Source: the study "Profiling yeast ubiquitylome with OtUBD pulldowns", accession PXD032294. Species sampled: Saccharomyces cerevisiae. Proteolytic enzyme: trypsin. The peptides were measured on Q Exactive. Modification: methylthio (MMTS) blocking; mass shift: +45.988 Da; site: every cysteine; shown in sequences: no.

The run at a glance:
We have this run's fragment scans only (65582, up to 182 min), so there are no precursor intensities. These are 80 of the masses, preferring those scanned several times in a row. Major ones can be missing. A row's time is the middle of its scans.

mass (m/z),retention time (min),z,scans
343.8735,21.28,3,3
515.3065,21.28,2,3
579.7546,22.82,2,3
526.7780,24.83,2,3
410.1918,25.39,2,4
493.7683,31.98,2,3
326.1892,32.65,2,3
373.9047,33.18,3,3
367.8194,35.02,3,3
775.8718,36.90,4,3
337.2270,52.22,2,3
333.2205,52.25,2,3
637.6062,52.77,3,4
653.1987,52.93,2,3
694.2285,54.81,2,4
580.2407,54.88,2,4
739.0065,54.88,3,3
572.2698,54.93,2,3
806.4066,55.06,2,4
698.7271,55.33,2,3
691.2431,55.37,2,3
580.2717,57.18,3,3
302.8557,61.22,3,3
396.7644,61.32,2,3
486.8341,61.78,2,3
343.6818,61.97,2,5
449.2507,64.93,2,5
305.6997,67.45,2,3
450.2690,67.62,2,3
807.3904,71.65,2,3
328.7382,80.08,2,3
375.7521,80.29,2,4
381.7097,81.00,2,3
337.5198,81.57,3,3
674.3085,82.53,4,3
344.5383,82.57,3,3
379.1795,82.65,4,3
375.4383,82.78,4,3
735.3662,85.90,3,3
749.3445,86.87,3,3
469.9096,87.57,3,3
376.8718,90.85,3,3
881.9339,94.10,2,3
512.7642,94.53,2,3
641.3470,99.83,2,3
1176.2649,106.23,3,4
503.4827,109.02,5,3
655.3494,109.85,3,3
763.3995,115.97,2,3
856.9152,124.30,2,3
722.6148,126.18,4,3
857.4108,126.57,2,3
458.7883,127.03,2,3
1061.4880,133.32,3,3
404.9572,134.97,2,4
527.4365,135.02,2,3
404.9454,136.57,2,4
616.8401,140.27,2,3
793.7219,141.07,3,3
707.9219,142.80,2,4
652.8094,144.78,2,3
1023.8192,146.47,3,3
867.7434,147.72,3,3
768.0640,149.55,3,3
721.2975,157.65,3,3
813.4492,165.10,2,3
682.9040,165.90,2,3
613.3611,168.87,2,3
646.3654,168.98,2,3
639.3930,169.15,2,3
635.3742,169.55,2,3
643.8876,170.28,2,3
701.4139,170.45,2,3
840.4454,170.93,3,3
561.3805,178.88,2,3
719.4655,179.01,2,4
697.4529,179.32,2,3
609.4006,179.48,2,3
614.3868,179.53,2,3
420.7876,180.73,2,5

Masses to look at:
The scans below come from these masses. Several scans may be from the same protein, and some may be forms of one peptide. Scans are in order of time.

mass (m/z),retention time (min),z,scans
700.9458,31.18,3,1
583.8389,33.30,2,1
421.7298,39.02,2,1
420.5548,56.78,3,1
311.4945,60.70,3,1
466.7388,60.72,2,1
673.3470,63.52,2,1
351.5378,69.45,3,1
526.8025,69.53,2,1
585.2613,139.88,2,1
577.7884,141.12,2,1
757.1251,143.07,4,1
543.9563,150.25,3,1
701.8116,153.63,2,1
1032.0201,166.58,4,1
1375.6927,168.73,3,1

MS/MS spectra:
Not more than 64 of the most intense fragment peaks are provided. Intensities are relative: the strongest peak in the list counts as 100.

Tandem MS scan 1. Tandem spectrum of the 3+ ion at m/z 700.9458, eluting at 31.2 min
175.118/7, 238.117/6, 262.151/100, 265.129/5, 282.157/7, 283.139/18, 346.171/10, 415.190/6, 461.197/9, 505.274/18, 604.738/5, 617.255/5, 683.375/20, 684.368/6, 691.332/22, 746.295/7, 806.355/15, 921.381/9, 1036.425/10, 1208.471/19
Call: NGKDSDEFGDDDDGEKDSR (99%)
From: Ribosomal RNA-processing protein 12 (RRP12, Q12754)
Assigned peaks: 175.118 = y1 | 262.151 = y2 | 282.157 = b3-H2O | 283.139 = b3-NH3 | 346.171 = y6++ | 415.190 = b4 | 461.197 = y8++ | 505.274 = y4 | 604.738 = y11++ | 617.255 = b6 | 691.332 = y6 | 746.295 = b7 | 806.355 = y7 | 921.381 = y8 | 1036.425 = y9 | 1208.471 = y11

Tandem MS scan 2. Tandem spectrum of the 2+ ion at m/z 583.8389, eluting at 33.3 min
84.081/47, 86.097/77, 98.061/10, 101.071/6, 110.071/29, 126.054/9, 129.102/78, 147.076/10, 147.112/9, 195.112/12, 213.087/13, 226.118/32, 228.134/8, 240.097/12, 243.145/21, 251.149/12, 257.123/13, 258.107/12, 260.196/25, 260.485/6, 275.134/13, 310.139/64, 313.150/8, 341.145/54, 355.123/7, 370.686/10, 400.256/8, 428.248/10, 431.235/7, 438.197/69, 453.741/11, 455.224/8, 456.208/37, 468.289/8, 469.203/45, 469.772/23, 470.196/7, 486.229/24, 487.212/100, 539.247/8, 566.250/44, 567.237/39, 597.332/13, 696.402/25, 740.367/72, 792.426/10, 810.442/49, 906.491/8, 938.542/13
Call: INKNVEAHLK picked at isotope +1 (99%)
From: ATP-dependent 6-phosphofructokinase subunit beta (PFK2, P16862)
Assigned peaks: 84.081 = Imm-K-NH3 | 86.097 = Imm-L/I | 110.071 = Imm-H | 129.102 = y1-H2O | 147.112 = y1 | 228.134 = b2 | 260.196 = y2 | 453.741 = b8++ | 468.289 = y4 | 469.772 = y8++ | 597.332 = y5 | 696.402 = y6 | 792.426 = y7-H2O | 810.442 = y7 | 938.542 = y8

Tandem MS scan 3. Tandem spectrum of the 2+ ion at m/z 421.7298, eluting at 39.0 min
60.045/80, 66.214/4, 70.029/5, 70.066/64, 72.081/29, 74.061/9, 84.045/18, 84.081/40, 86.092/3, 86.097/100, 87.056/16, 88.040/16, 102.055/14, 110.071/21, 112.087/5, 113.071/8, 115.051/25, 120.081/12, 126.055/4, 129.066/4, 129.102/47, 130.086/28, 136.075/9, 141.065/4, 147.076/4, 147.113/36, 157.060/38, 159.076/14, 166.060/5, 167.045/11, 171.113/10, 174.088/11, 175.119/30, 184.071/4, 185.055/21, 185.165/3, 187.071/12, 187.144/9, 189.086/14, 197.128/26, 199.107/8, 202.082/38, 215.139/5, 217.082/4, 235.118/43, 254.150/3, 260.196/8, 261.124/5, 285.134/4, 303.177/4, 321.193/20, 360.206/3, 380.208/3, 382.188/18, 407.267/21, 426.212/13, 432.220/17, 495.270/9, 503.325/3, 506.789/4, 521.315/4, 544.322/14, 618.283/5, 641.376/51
Call: SNPHFLK (99%)
From: Ribosomal RNA-processing protein 12 (RRP12, Q12754)
Assigned peaks: 60.045 = a1 | 70.066 = Imm-P | 84.081 = Imm-K-NH3 | 86.097 = Imm-L/I | 87.056 = Imm-N | 110.071 = Imm-H | 120.081 = Imm-F | 129.102 = y1-H2O | 130.086 = y1-NH3 | 147.113 = y1 | 174.088 = a2 | 184.071 = b2-H2O | 185.055 = b2-NH3 | 202.082 = b2 | 235.118 = int. PH | 260.196 = y2 | 285.134 = int. HF | 321.193 = y5++ | 382.188 = int. PHF | 407.267 = y3 | 495.270 = int. PHFL | 544.322 = y4 | 641.376 = y5

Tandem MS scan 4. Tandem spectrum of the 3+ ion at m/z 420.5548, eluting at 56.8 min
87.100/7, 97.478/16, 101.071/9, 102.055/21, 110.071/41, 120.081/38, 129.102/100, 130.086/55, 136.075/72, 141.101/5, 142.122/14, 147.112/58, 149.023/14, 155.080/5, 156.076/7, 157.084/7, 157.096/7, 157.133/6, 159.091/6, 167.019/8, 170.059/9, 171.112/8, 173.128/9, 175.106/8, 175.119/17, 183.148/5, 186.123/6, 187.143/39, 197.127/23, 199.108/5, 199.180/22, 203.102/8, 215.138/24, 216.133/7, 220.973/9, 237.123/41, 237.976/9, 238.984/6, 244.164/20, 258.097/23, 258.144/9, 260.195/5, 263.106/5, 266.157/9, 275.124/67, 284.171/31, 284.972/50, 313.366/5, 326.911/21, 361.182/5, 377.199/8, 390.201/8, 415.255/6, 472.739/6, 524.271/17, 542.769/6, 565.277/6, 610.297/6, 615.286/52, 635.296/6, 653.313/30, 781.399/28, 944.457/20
Call: ITTYKEFTEK (99%)
From: 1,4-alpha-glucan-branching enzyme (GLC3, P32775)
Assigned peaks: 102.055 = Imm-E | 120.081 = Imm-F | 129.102 = y1-H2O | 130.086 = y1-NH3 | 136.075 = Imm-Y | 147.112 = y1 | 187.143 = a2 | 197.127 = b2-H2O | 215.138 = b2 | 258.144 = y2-H2O | 377.199 = y3 | 472.739 = y7++ | 524.271 = y4 | 565.277 = y9-NH3++ | 635.296 = y5-H2O | 653.313 = y5 | 781.399 = y6 | 944.457 = y7

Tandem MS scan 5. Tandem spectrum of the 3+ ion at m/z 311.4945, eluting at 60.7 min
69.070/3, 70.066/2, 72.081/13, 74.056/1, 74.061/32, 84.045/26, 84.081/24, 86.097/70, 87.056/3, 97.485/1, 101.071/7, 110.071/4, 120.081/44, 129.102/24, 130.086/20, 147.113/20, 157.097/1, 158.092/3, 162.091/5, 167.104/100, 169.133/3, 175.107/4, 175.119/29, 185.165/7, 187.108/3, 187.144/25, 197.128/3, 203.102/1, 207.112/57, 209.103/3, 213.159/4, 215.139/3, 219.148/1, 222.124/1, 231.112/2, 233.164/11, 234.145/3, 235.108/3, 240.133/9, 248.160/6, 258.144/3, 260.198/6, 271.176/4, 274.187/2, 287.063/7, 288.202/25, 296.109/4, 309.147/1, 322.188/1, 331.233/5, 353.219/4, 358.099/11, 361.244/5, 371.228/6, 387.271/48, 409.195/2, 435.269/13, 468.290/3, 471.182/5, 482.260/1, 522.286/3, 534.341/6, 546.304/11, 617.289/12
Call: TTICHALK (99%)
From: Ribosomal RNA-processing protein 12 (RRP12, Q12754)
Assigned peaks: 74.061 = y1++ | 84.081 = Imm-K-NH3 | 86.097 = Imm-L/I | 110.071 = Imm-H | 129.102 = y1-H2O | 130.086 = y1-NH3 | 147.113 = y1 | 175.107 = a2 | 203.102 = b2 | 260.198 = y2 | 309.147 = y5++ | 322.188 = int. HAL | 331.233 = y3 | 358.099 = int. CHA | 468.290 = y4 | 471.182 = int. ICHA | 617.289 = y5

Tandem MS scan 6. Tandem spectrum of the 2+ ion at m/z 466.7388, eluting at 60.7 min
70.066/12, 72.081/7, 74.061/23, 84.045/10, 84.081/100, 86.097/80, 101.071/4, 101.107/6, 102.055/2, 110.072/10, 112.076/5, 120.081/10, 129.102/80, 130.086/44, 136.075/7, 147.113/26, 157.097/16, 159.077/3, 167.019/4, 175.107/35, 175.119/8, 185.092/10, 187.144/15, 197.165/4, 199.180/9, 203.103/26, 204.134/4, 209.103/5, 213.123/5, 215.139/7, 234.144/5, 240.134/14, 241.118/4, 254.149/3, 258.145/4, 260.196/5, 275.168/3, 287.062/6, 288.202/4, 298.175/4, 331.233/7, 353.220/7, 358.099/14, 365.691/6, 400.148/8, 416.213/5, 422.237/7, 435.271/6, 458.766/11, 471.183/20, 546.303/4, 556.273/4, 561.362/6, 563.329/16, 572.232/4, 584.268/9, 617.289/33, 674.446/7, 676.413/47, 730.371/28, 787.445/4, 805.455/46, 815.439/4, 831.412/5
The same neutral mass as scan 5, in a different charge state and at about the same time. The peaks in common include scan 5's b2, y1, y2, y3 and y5.
Call: TTICHALK (99%)
From: Ribosomal RNA-processing protein 12 (RRP12, Q12754)
Assigned peaks: 74.061 = a1 | 84.081 = Imm-K-NH3 | 86.097 = Imm-L/I | 101.107 = Imm-K | 110.072 = Imm-H | 129.102 = y1-H2O | 130.086 = y1-NH3 | 147.113 = y1 | 175.107 = a2 | 185.092 = b2-H2O | 203.103 = b2 | 260.196 = y2 | 298.175 = b3-H2O | 331.233 = y3 | 358.099 = int. CHA | 365.691 = y6++ | 400.148 = int. ICH | 416.213 = y7++ | 471.183 = int. ICHA | 617.289 = y5 | 730.371 = y6 | 831.412 = y7

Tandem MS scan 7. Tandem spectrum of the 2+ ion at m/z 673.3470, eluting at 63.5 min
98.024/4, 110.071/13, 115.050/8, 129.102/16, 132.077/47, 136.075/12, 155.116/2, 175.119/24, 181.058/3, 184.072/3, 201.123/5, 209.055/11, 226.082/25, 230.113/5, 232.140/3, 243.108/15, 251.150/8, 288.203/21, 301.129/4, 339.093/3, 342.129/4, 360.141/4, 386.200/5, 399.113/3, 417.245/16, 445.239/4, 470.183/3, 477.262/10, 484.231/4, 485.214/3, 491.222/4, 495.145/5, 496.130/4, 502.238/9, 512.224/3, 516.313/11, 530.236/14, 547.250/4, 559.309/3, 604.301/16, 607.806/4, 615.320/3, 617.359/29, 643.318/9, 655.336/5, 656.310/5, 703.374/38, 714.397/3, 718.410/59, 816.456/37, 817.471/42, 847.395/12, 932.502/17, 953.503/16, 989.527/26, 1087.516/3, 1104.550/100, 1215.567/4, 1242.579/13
Call: AGTYHIVLNSDR (99%)
From: 1,4-alpha-glucan-branching enzyme (GLC3, P32775)
Assigned peaks: 110.071 = Imm-H | 136.075 = Imm-Y | 175.119 = y1 | 230.113 = b3 | 477.262 = y8++ | 491.222 = y4 | 502.238 = a5 | 512.224 = b5-H2O | 530.236 = b5 | 604.301 = y5 | 615.320 = a6 | 643.318 = b6 | 703.374 = y6 | 816.456 = y7 | 953.503 = y8

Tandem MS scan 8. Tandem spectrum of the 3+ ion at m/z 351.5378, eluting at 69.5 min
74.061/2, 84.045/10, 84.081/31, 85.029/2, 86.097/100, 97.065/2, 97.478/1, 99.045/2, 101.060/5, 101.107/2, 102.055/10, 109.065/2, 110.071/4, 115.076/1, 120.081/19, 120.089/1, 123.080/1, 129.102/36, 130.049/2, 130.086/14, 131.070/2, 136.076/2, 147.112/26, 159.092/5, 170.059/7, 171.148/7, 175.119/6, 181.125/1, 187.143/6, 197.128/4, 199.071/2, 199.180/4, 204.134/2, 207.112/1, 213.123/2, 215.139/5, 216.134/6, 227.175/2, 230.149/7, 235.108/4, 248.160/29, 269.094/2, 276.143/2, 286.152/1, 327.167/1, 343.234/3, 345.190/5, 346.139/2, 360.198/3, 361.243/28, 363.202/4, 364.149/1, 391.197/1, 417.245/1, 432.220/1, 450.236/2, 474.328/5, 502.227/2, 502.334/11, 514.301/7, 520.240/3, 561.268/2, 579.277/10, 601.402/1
Call: SKFSEILTK (99%)
From: Ribosomal RNA-processing protein 12 (RRP12, Q12754)
Assigned peaks: 74.061 = y1++ | 84.045 = Imm-E-H2O | 84.081 = Imm-K-NH3 | 86.097 = Imm-L/I | 101.107 = Imm-K | 102.055 = Imm-E | 120.081 = Imm-F | 129.102 = y1-H2O | 130.086 = y1-NH3 | 147.112 = y1 | 181.125 = y3++ | 187.143 = int. LT-CO | 197.128 = int. LT-H2O | 199.180 = int. IL-CO | 207.112 = int. FS-CO | 215.139 = int. LT | 216.134 = b2 | 227.175 = int. IL | 230.149 = y2-H2O | 235.108 = int. FS | 248.160 = y2 | 343.234 = y3-H2O | 345.190 = b3-H2O | 346.139 = int. FSE-H2O | 361.243 = y3 | 363.202 = b3 | 364.149 = int. FSE | 432.220 = b4-H2O | 450.236 = b4 | 474.328 = y4 | 561.268 = b5-H2O | 579.277 = b5

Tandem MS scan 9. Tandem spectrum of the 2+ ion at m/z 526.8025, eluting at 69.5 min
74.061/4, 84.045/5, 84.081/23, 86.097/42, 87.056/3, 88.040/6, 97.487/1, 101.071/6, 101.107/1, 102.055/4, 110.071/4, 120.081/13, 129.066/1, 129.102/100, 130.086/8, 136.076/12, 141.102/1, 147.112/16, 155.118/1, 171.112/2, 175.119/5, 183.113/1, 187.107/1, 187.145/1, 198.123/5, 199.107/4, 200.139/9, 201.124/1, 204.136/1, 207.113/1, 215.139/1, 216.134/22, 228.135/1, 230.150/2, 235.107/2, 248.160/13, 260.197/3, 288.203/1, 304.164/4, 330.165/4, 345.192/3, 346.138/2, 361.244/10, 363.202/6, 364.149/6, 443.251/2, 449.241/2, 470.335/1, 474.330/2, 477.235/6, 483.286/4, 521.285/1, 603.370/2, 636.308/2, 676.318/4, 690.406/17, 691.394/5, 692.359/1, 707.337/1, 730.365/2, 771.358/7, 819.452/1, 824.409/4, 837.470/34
The same neutral mass as scan 8, at another charge and at about the same time. Shared peaks include scan 8's b2, b3, y1, y2, y3 and y4.
Call: SKFSEILTK (99%)
From: Ribosomal RNA-processing protein 12 (RRP12, Q12754)
Assigned peaks: 74.061 = Imm-T | 84.045 = Imm-E-H2O | 84.081 = Imm-K-NH3 | 86.097 = Imm-L/I | 101.107 = Imm-K | 102.055 = Imm-E | 120.081 = Imm-F | 129.102 = y1-H2O | 130.086 = y1-NH3 | 147.112 = y1 | 187.145 = int. LT-CO | 198.123 = b2-H2O | 199.107 = b2-NH3 | 207.113 = int. FS-CO | 215.139 = int. LT | 216.134 = b2 | 230.150 = y2-H2O | 235.107 = int. FS | 248.160 = y2 | 330.165 = int. SEI | 345.192 = b3-H2O | 346.138 = int. FSE-H2O | 361.244 = y3 | 363.202 = b3 | 364.149 = int. FSE | 443.251 = int. SEIL | 474.330 = y4 | 477.235 = int. FSEI | 483.286 = y8++ | 603.370 = y5 | 690.406 = y6 | 692.359 = b6 | 837.470 = y7

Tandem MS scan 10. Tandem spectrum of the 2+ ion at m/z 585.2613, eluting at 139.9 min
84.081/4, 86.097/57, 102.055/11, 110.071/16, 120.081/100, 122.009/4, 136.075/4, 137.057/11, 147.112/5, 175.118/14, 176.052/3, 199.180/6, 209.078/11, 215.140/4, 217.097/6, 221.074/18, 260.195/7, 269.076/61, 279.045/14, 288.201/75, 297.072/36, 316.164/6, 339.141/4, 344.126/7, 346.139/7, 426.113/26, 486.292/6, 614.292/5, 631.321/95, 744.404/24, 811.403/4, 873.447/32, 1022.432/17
Call: FCELPMDLR (99%)
From: Ribosomal RNA-processing protein 12 (RRP12, Q12754)
Assigned peaks: 86.097 = Imm-L/I | 102.055 = Imm-E | 120.081 = Imm-F | 175.118 = y1 | 269.076 = a2 | 279.045 = int. CE | 288.201 = y2 | 297.072 = b2 | 316.164 = y5++ | 344.126 = int. PMD | 426.113 = b3 | 614.292 = y5-NH3 | 631.321 = y5 | 744.404 = y6 | 873.447 = y7

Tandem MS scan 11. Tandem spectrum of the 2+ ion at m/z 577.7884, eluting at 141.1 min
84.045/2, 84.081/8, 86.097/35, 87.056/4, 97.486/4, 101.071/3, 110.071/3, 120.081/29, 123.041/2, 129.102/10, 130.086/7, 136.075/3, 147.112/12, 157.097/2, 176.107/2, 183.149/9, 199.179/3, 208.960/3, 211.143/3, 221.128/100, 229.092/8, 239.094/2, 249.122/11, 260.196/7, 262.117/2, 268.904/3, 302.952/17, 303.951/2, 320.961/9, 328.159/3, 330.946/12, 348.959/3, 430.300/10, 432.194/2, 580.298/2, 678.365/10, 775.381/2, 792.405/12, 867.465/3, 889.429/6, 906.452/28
Call: TFNNVCGLLK (99%)
From: Ribosomal RNA-processing protein 12 (RRP12, Q12754)
Assigned peaks: 84.081 = Imm-K-NH3 | 86.097 = Imm-L/I | 87.056 = Imm-N | 120.081 = Imm-F | 129.102 = y1-H2O | 130.086 = y1-NH3 | 147.112 = y1 | 221.128 = a2 | 229.092 = int. NN | 249.122 = b2 | 260.196 = y2 | 262.117 = int. FN | 328.159 = int. NNV | 430.300 = y4 | 678.365 = y6 | 775.381 = y7-NH3 | 792.405 = y7 | 889.429 = y8-NH3 | 906.452 = y8

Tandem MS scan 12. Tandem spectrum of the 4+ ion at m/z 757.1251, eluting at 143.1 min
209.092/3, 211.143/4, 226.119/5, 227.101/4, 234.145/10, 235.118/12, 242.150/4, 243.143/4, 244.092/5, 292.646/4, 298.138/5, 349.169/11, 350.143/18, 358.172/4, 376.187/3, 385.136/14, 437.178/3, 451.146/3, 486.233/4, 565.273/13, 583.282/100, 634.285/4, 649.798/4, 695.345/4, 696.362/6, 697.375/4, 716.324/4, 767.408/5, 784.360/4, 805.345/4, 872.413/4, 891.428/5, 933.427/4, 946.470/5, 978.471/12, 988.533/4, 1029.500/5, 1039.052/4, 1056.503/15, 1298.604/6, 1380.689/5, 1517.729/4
Call: NKDEFGNFTITLHPLPN(+0.98)GDFAIPHDSK (90%)
From: 1,4-alpha-glucan-branching enzyme (GLC3, P32775)
Assigned peaks: 211.143 = int. PL | 226.119 = b2-NH3 | 234.145 = y2 | 235.118 = int. HP | 243.143 = b2 | 349.169 = y3 | 350.143 = int. PHD | 358.172 = b3 | 385.136 = int. PN(+0.98)GD | 437.178 = int. PHDS | 486.233 = y4 | 565.273 = y5-H2O | 583.282 = y5 | 634.285 = b5 | 649.798 = y12++ | 696.362 = y6 | 767.408 = y7 | 805.345 = b7 | 1029.500 = y9 | 1056.503 = b19++ | 1298.604 = y12 | 1380.689 = b12 | 1517.729 = b13

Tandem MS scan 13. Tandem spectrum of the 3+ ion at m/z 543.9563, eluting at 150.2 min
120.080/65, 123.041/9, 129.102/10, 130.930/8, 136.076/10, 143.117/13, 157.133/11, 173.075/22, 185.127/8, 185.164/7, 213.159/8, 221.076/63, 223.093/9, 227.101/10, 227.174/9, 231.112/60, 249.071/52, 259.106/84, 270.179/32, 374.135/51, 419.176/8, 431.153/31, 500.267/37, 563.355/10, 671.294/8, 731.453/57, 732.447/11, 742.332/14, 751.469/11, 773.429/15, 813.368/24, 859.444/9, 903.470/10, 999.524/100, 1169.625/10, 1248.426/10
Call: VCVLGLPEELMRPK (90%)
From: Ribosomal RNA-processing protein 12 (RRP12, Q12754)
Assigned peaks: 129.102 = y1-H2O | 221.076 = a2 | 249.071 = b2 | 270.179 = int. VLG | 419.176 = int. CVLG | 500.267 = y8++ | 773.429 = y6 | 999.524 = y8 | 1169.625 = y10
Probable co-eluting peptide: IAAQCCHAALSCFR (3+), giving 185.127 = b2 | 671.294 = y5 | 742.332 = y6 | 813.368 = y7 | 1248.426 = y10

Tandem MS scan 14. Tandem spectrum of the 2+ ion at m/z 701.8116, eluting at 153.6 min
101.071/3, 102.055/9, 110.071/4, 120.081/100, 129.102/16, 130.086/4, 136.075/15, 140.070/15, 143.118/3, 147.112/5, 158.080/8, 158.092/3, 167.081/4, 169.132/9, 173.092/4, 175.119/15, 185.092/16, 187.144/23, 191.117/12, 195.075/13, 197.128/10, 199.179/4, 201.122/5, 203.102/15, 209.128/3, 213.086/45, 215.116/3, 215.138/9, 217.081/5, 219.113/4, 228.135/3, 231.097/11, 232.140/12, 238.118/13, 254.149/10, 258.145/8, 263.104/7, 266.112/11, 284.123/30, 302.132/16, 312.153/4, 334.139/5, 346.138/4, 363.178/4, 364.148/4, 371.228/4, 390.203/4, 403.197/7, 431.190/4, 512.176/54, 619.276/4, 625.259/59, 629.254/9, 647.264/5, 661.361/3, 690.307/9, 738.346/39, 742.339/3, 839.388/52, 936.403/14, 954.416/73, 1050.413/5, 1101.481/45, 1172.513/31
Call: ETAFDTLICMGR (99%)
From: Ribosomal RNA-processing protein 12 (RRP12, Q12754)
Assigned peaks: 102.055 = a1 | 120.081 = Imm-F | 158.092 = y1-NH3 | 173.092 = int. TA | 175.119 = y1 | 187.144 = int. TL-CO | 191.117 = int. AF-CO | 197.128 = int. TL-H2O | 203.102 = a2 | 213.086 = b2-H2O | 215.116 = y2-NH3 | 215.138 = int. TL | 217.081 = int. DT | 219.113 = int. AF | 231.097 = b2 | 232.140 = y2 | 284.123 = b3-H2O | 302.132 = b3 | 334.139 = int. AFD | 346.138 = int. FDT-H2O | 363.178 = y3 | 364.148 = int. FDT | 431.190 = b4-H2O | 512.176 = y4 | 625.259 = y5 | 647.264 = b6-H2O | 738.346 = y6 | 839.388 = y7 | 936.403 = y8-H2O | 954.416 = y8 | 1101.481 = y9 | 1172.513 = y10

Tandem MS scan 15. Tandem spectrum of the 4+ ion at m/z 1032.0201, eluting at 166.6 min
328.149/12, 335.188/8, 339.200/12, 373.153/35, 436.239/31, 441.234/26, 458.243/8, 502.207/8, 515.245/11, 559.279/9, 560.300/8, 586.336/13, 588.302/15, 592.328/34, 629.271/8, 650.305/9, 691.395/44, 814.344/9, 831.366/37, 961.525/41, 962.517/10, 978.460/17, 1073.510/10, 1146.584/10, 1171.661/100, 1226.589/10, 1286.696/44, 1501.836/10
Call: DTLNAMNAPLQGYPTELFPM(+15.99)QLYTLDPLGNVVGVTSTK (90%)
From: ATP-dependent 6-phosphofructokinase subunit beta (PFK2, P16862)
Assigned peaks: 328.149 = int. PTE | 335.188 = y3 | 339.200 = int. PLQ | 373.153 = int. PM(+15.99)Q | 436.239 = y4 | 441.234 = int. PTEL | 515.245 = b5 | 586.336 = y12++ | 588.302 = int. PTELF | 592.328 = y6 | 691.395 = y7 | 814.344 = b8-NH3 | 831.366 = b8 | 961.525 = y10 | 1171.661 = y12 | 1226.589 = b12 | 1286.696 = y13

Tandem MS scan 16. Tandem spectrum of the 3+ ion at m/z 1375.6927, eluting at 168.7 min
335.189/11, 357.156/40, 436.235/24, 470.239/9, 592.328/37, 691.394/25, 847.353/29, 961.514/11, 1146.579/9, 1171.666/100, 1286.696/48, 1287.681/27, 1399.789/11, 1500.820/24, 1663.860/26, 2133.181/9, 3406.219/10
The same neutral mass as scan 15, in a different charge state, but 2 min later. A modification may sit on another residue here, which would move the fragments between the two sites. Shared peaks include scan 15's y3, y4, y6, y7, y10, y12 and y13.
Call: DTLNAM(+15.99)NAPLQGYPTELFPMQLYTLDPLGNVVGVTSTK (90%)
From: ATP-dependent 6-phosphofructokinase subunit beta (PFK2, P16862)
Assigned peaks: 335.189 = y3 | 357.156 = int. PMQ | 436.235 = y4 | 470.239 = int. PMQL | 592.328 = y6 | 691.394 = y7 | 847.353 = b8 | 961.514 = y10 | 1171.666 = y12 | 1286.696 = y13 | 1399.789 = y14 | 1500.820 = y15 | 1663.860 = y16

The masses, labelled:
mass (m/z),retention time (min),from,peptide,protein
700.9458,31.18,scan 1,NGKDSDEFGDDDDGEKDSR,RRP12
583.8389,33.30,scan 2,INKNVEAHLK picked at isotope +1,PFK2
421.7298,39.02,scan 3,SNPHFLK,RRP12
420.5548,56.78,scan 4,ITTYKEFTEK,GLC3
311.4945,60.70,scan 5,TTICHALK,RRP12
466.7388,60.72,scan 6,TTICHALK,RRP12
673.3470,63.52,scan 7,AGTYHIVLNSDR,GLC3
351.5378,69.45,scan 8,SKFSEILTK,RRP12
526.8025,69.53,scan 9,SKFSEILTK,RRP12
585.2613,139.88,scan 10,FCELPMDLR,RRP12
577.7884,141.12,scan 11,TFNNVCGLLK,RRP12
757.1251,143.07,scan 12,NKDEFGNFTITLHPLPN(+0.98)GDFAIPHDSK,GLC3
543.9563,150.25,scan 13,VCVLGLPEELMRPK,RRP12
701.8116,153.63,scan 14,ETAFDTLICMGR,RRP12
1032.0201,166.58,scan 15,DTLNAMNAPLQGYPTELFPM(+15.99)QLYTLDPLGNVVGVTSTK,PFK2
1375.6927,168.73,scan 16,DTLNAM(+15.99)NAPLQGYPTELFPMQLYTLDPLGNVVGVTSTK,PFK2

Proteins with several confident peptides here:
- Scans 1, 3, 5, 6, 8, 9, 10, 11, 13 and 14: 8 peptides of Ribosomal RNA-processing protein 12 (RRP12, Q12754). These scans cover residues 105-113, 448-454, 571-579, 602-609, 690-699, 843-854, 952-965 and 1182-1200 of its 1228 residues.
- Scans 2, 15 and 16: 2 peptides of ATP-dependent 6-phosphofructokinase subunit beta (PFK2, P16862). These scans cover residues 67-76 and 107-144 of its 959 residues.
- Scans 4, 7 and 12: 3 peptides of 1,4-alpha-glucan-branching enzyme (GLC3, P32775). These scans cover residues 103-129, 210-219 and 648-659 of its 704 residues.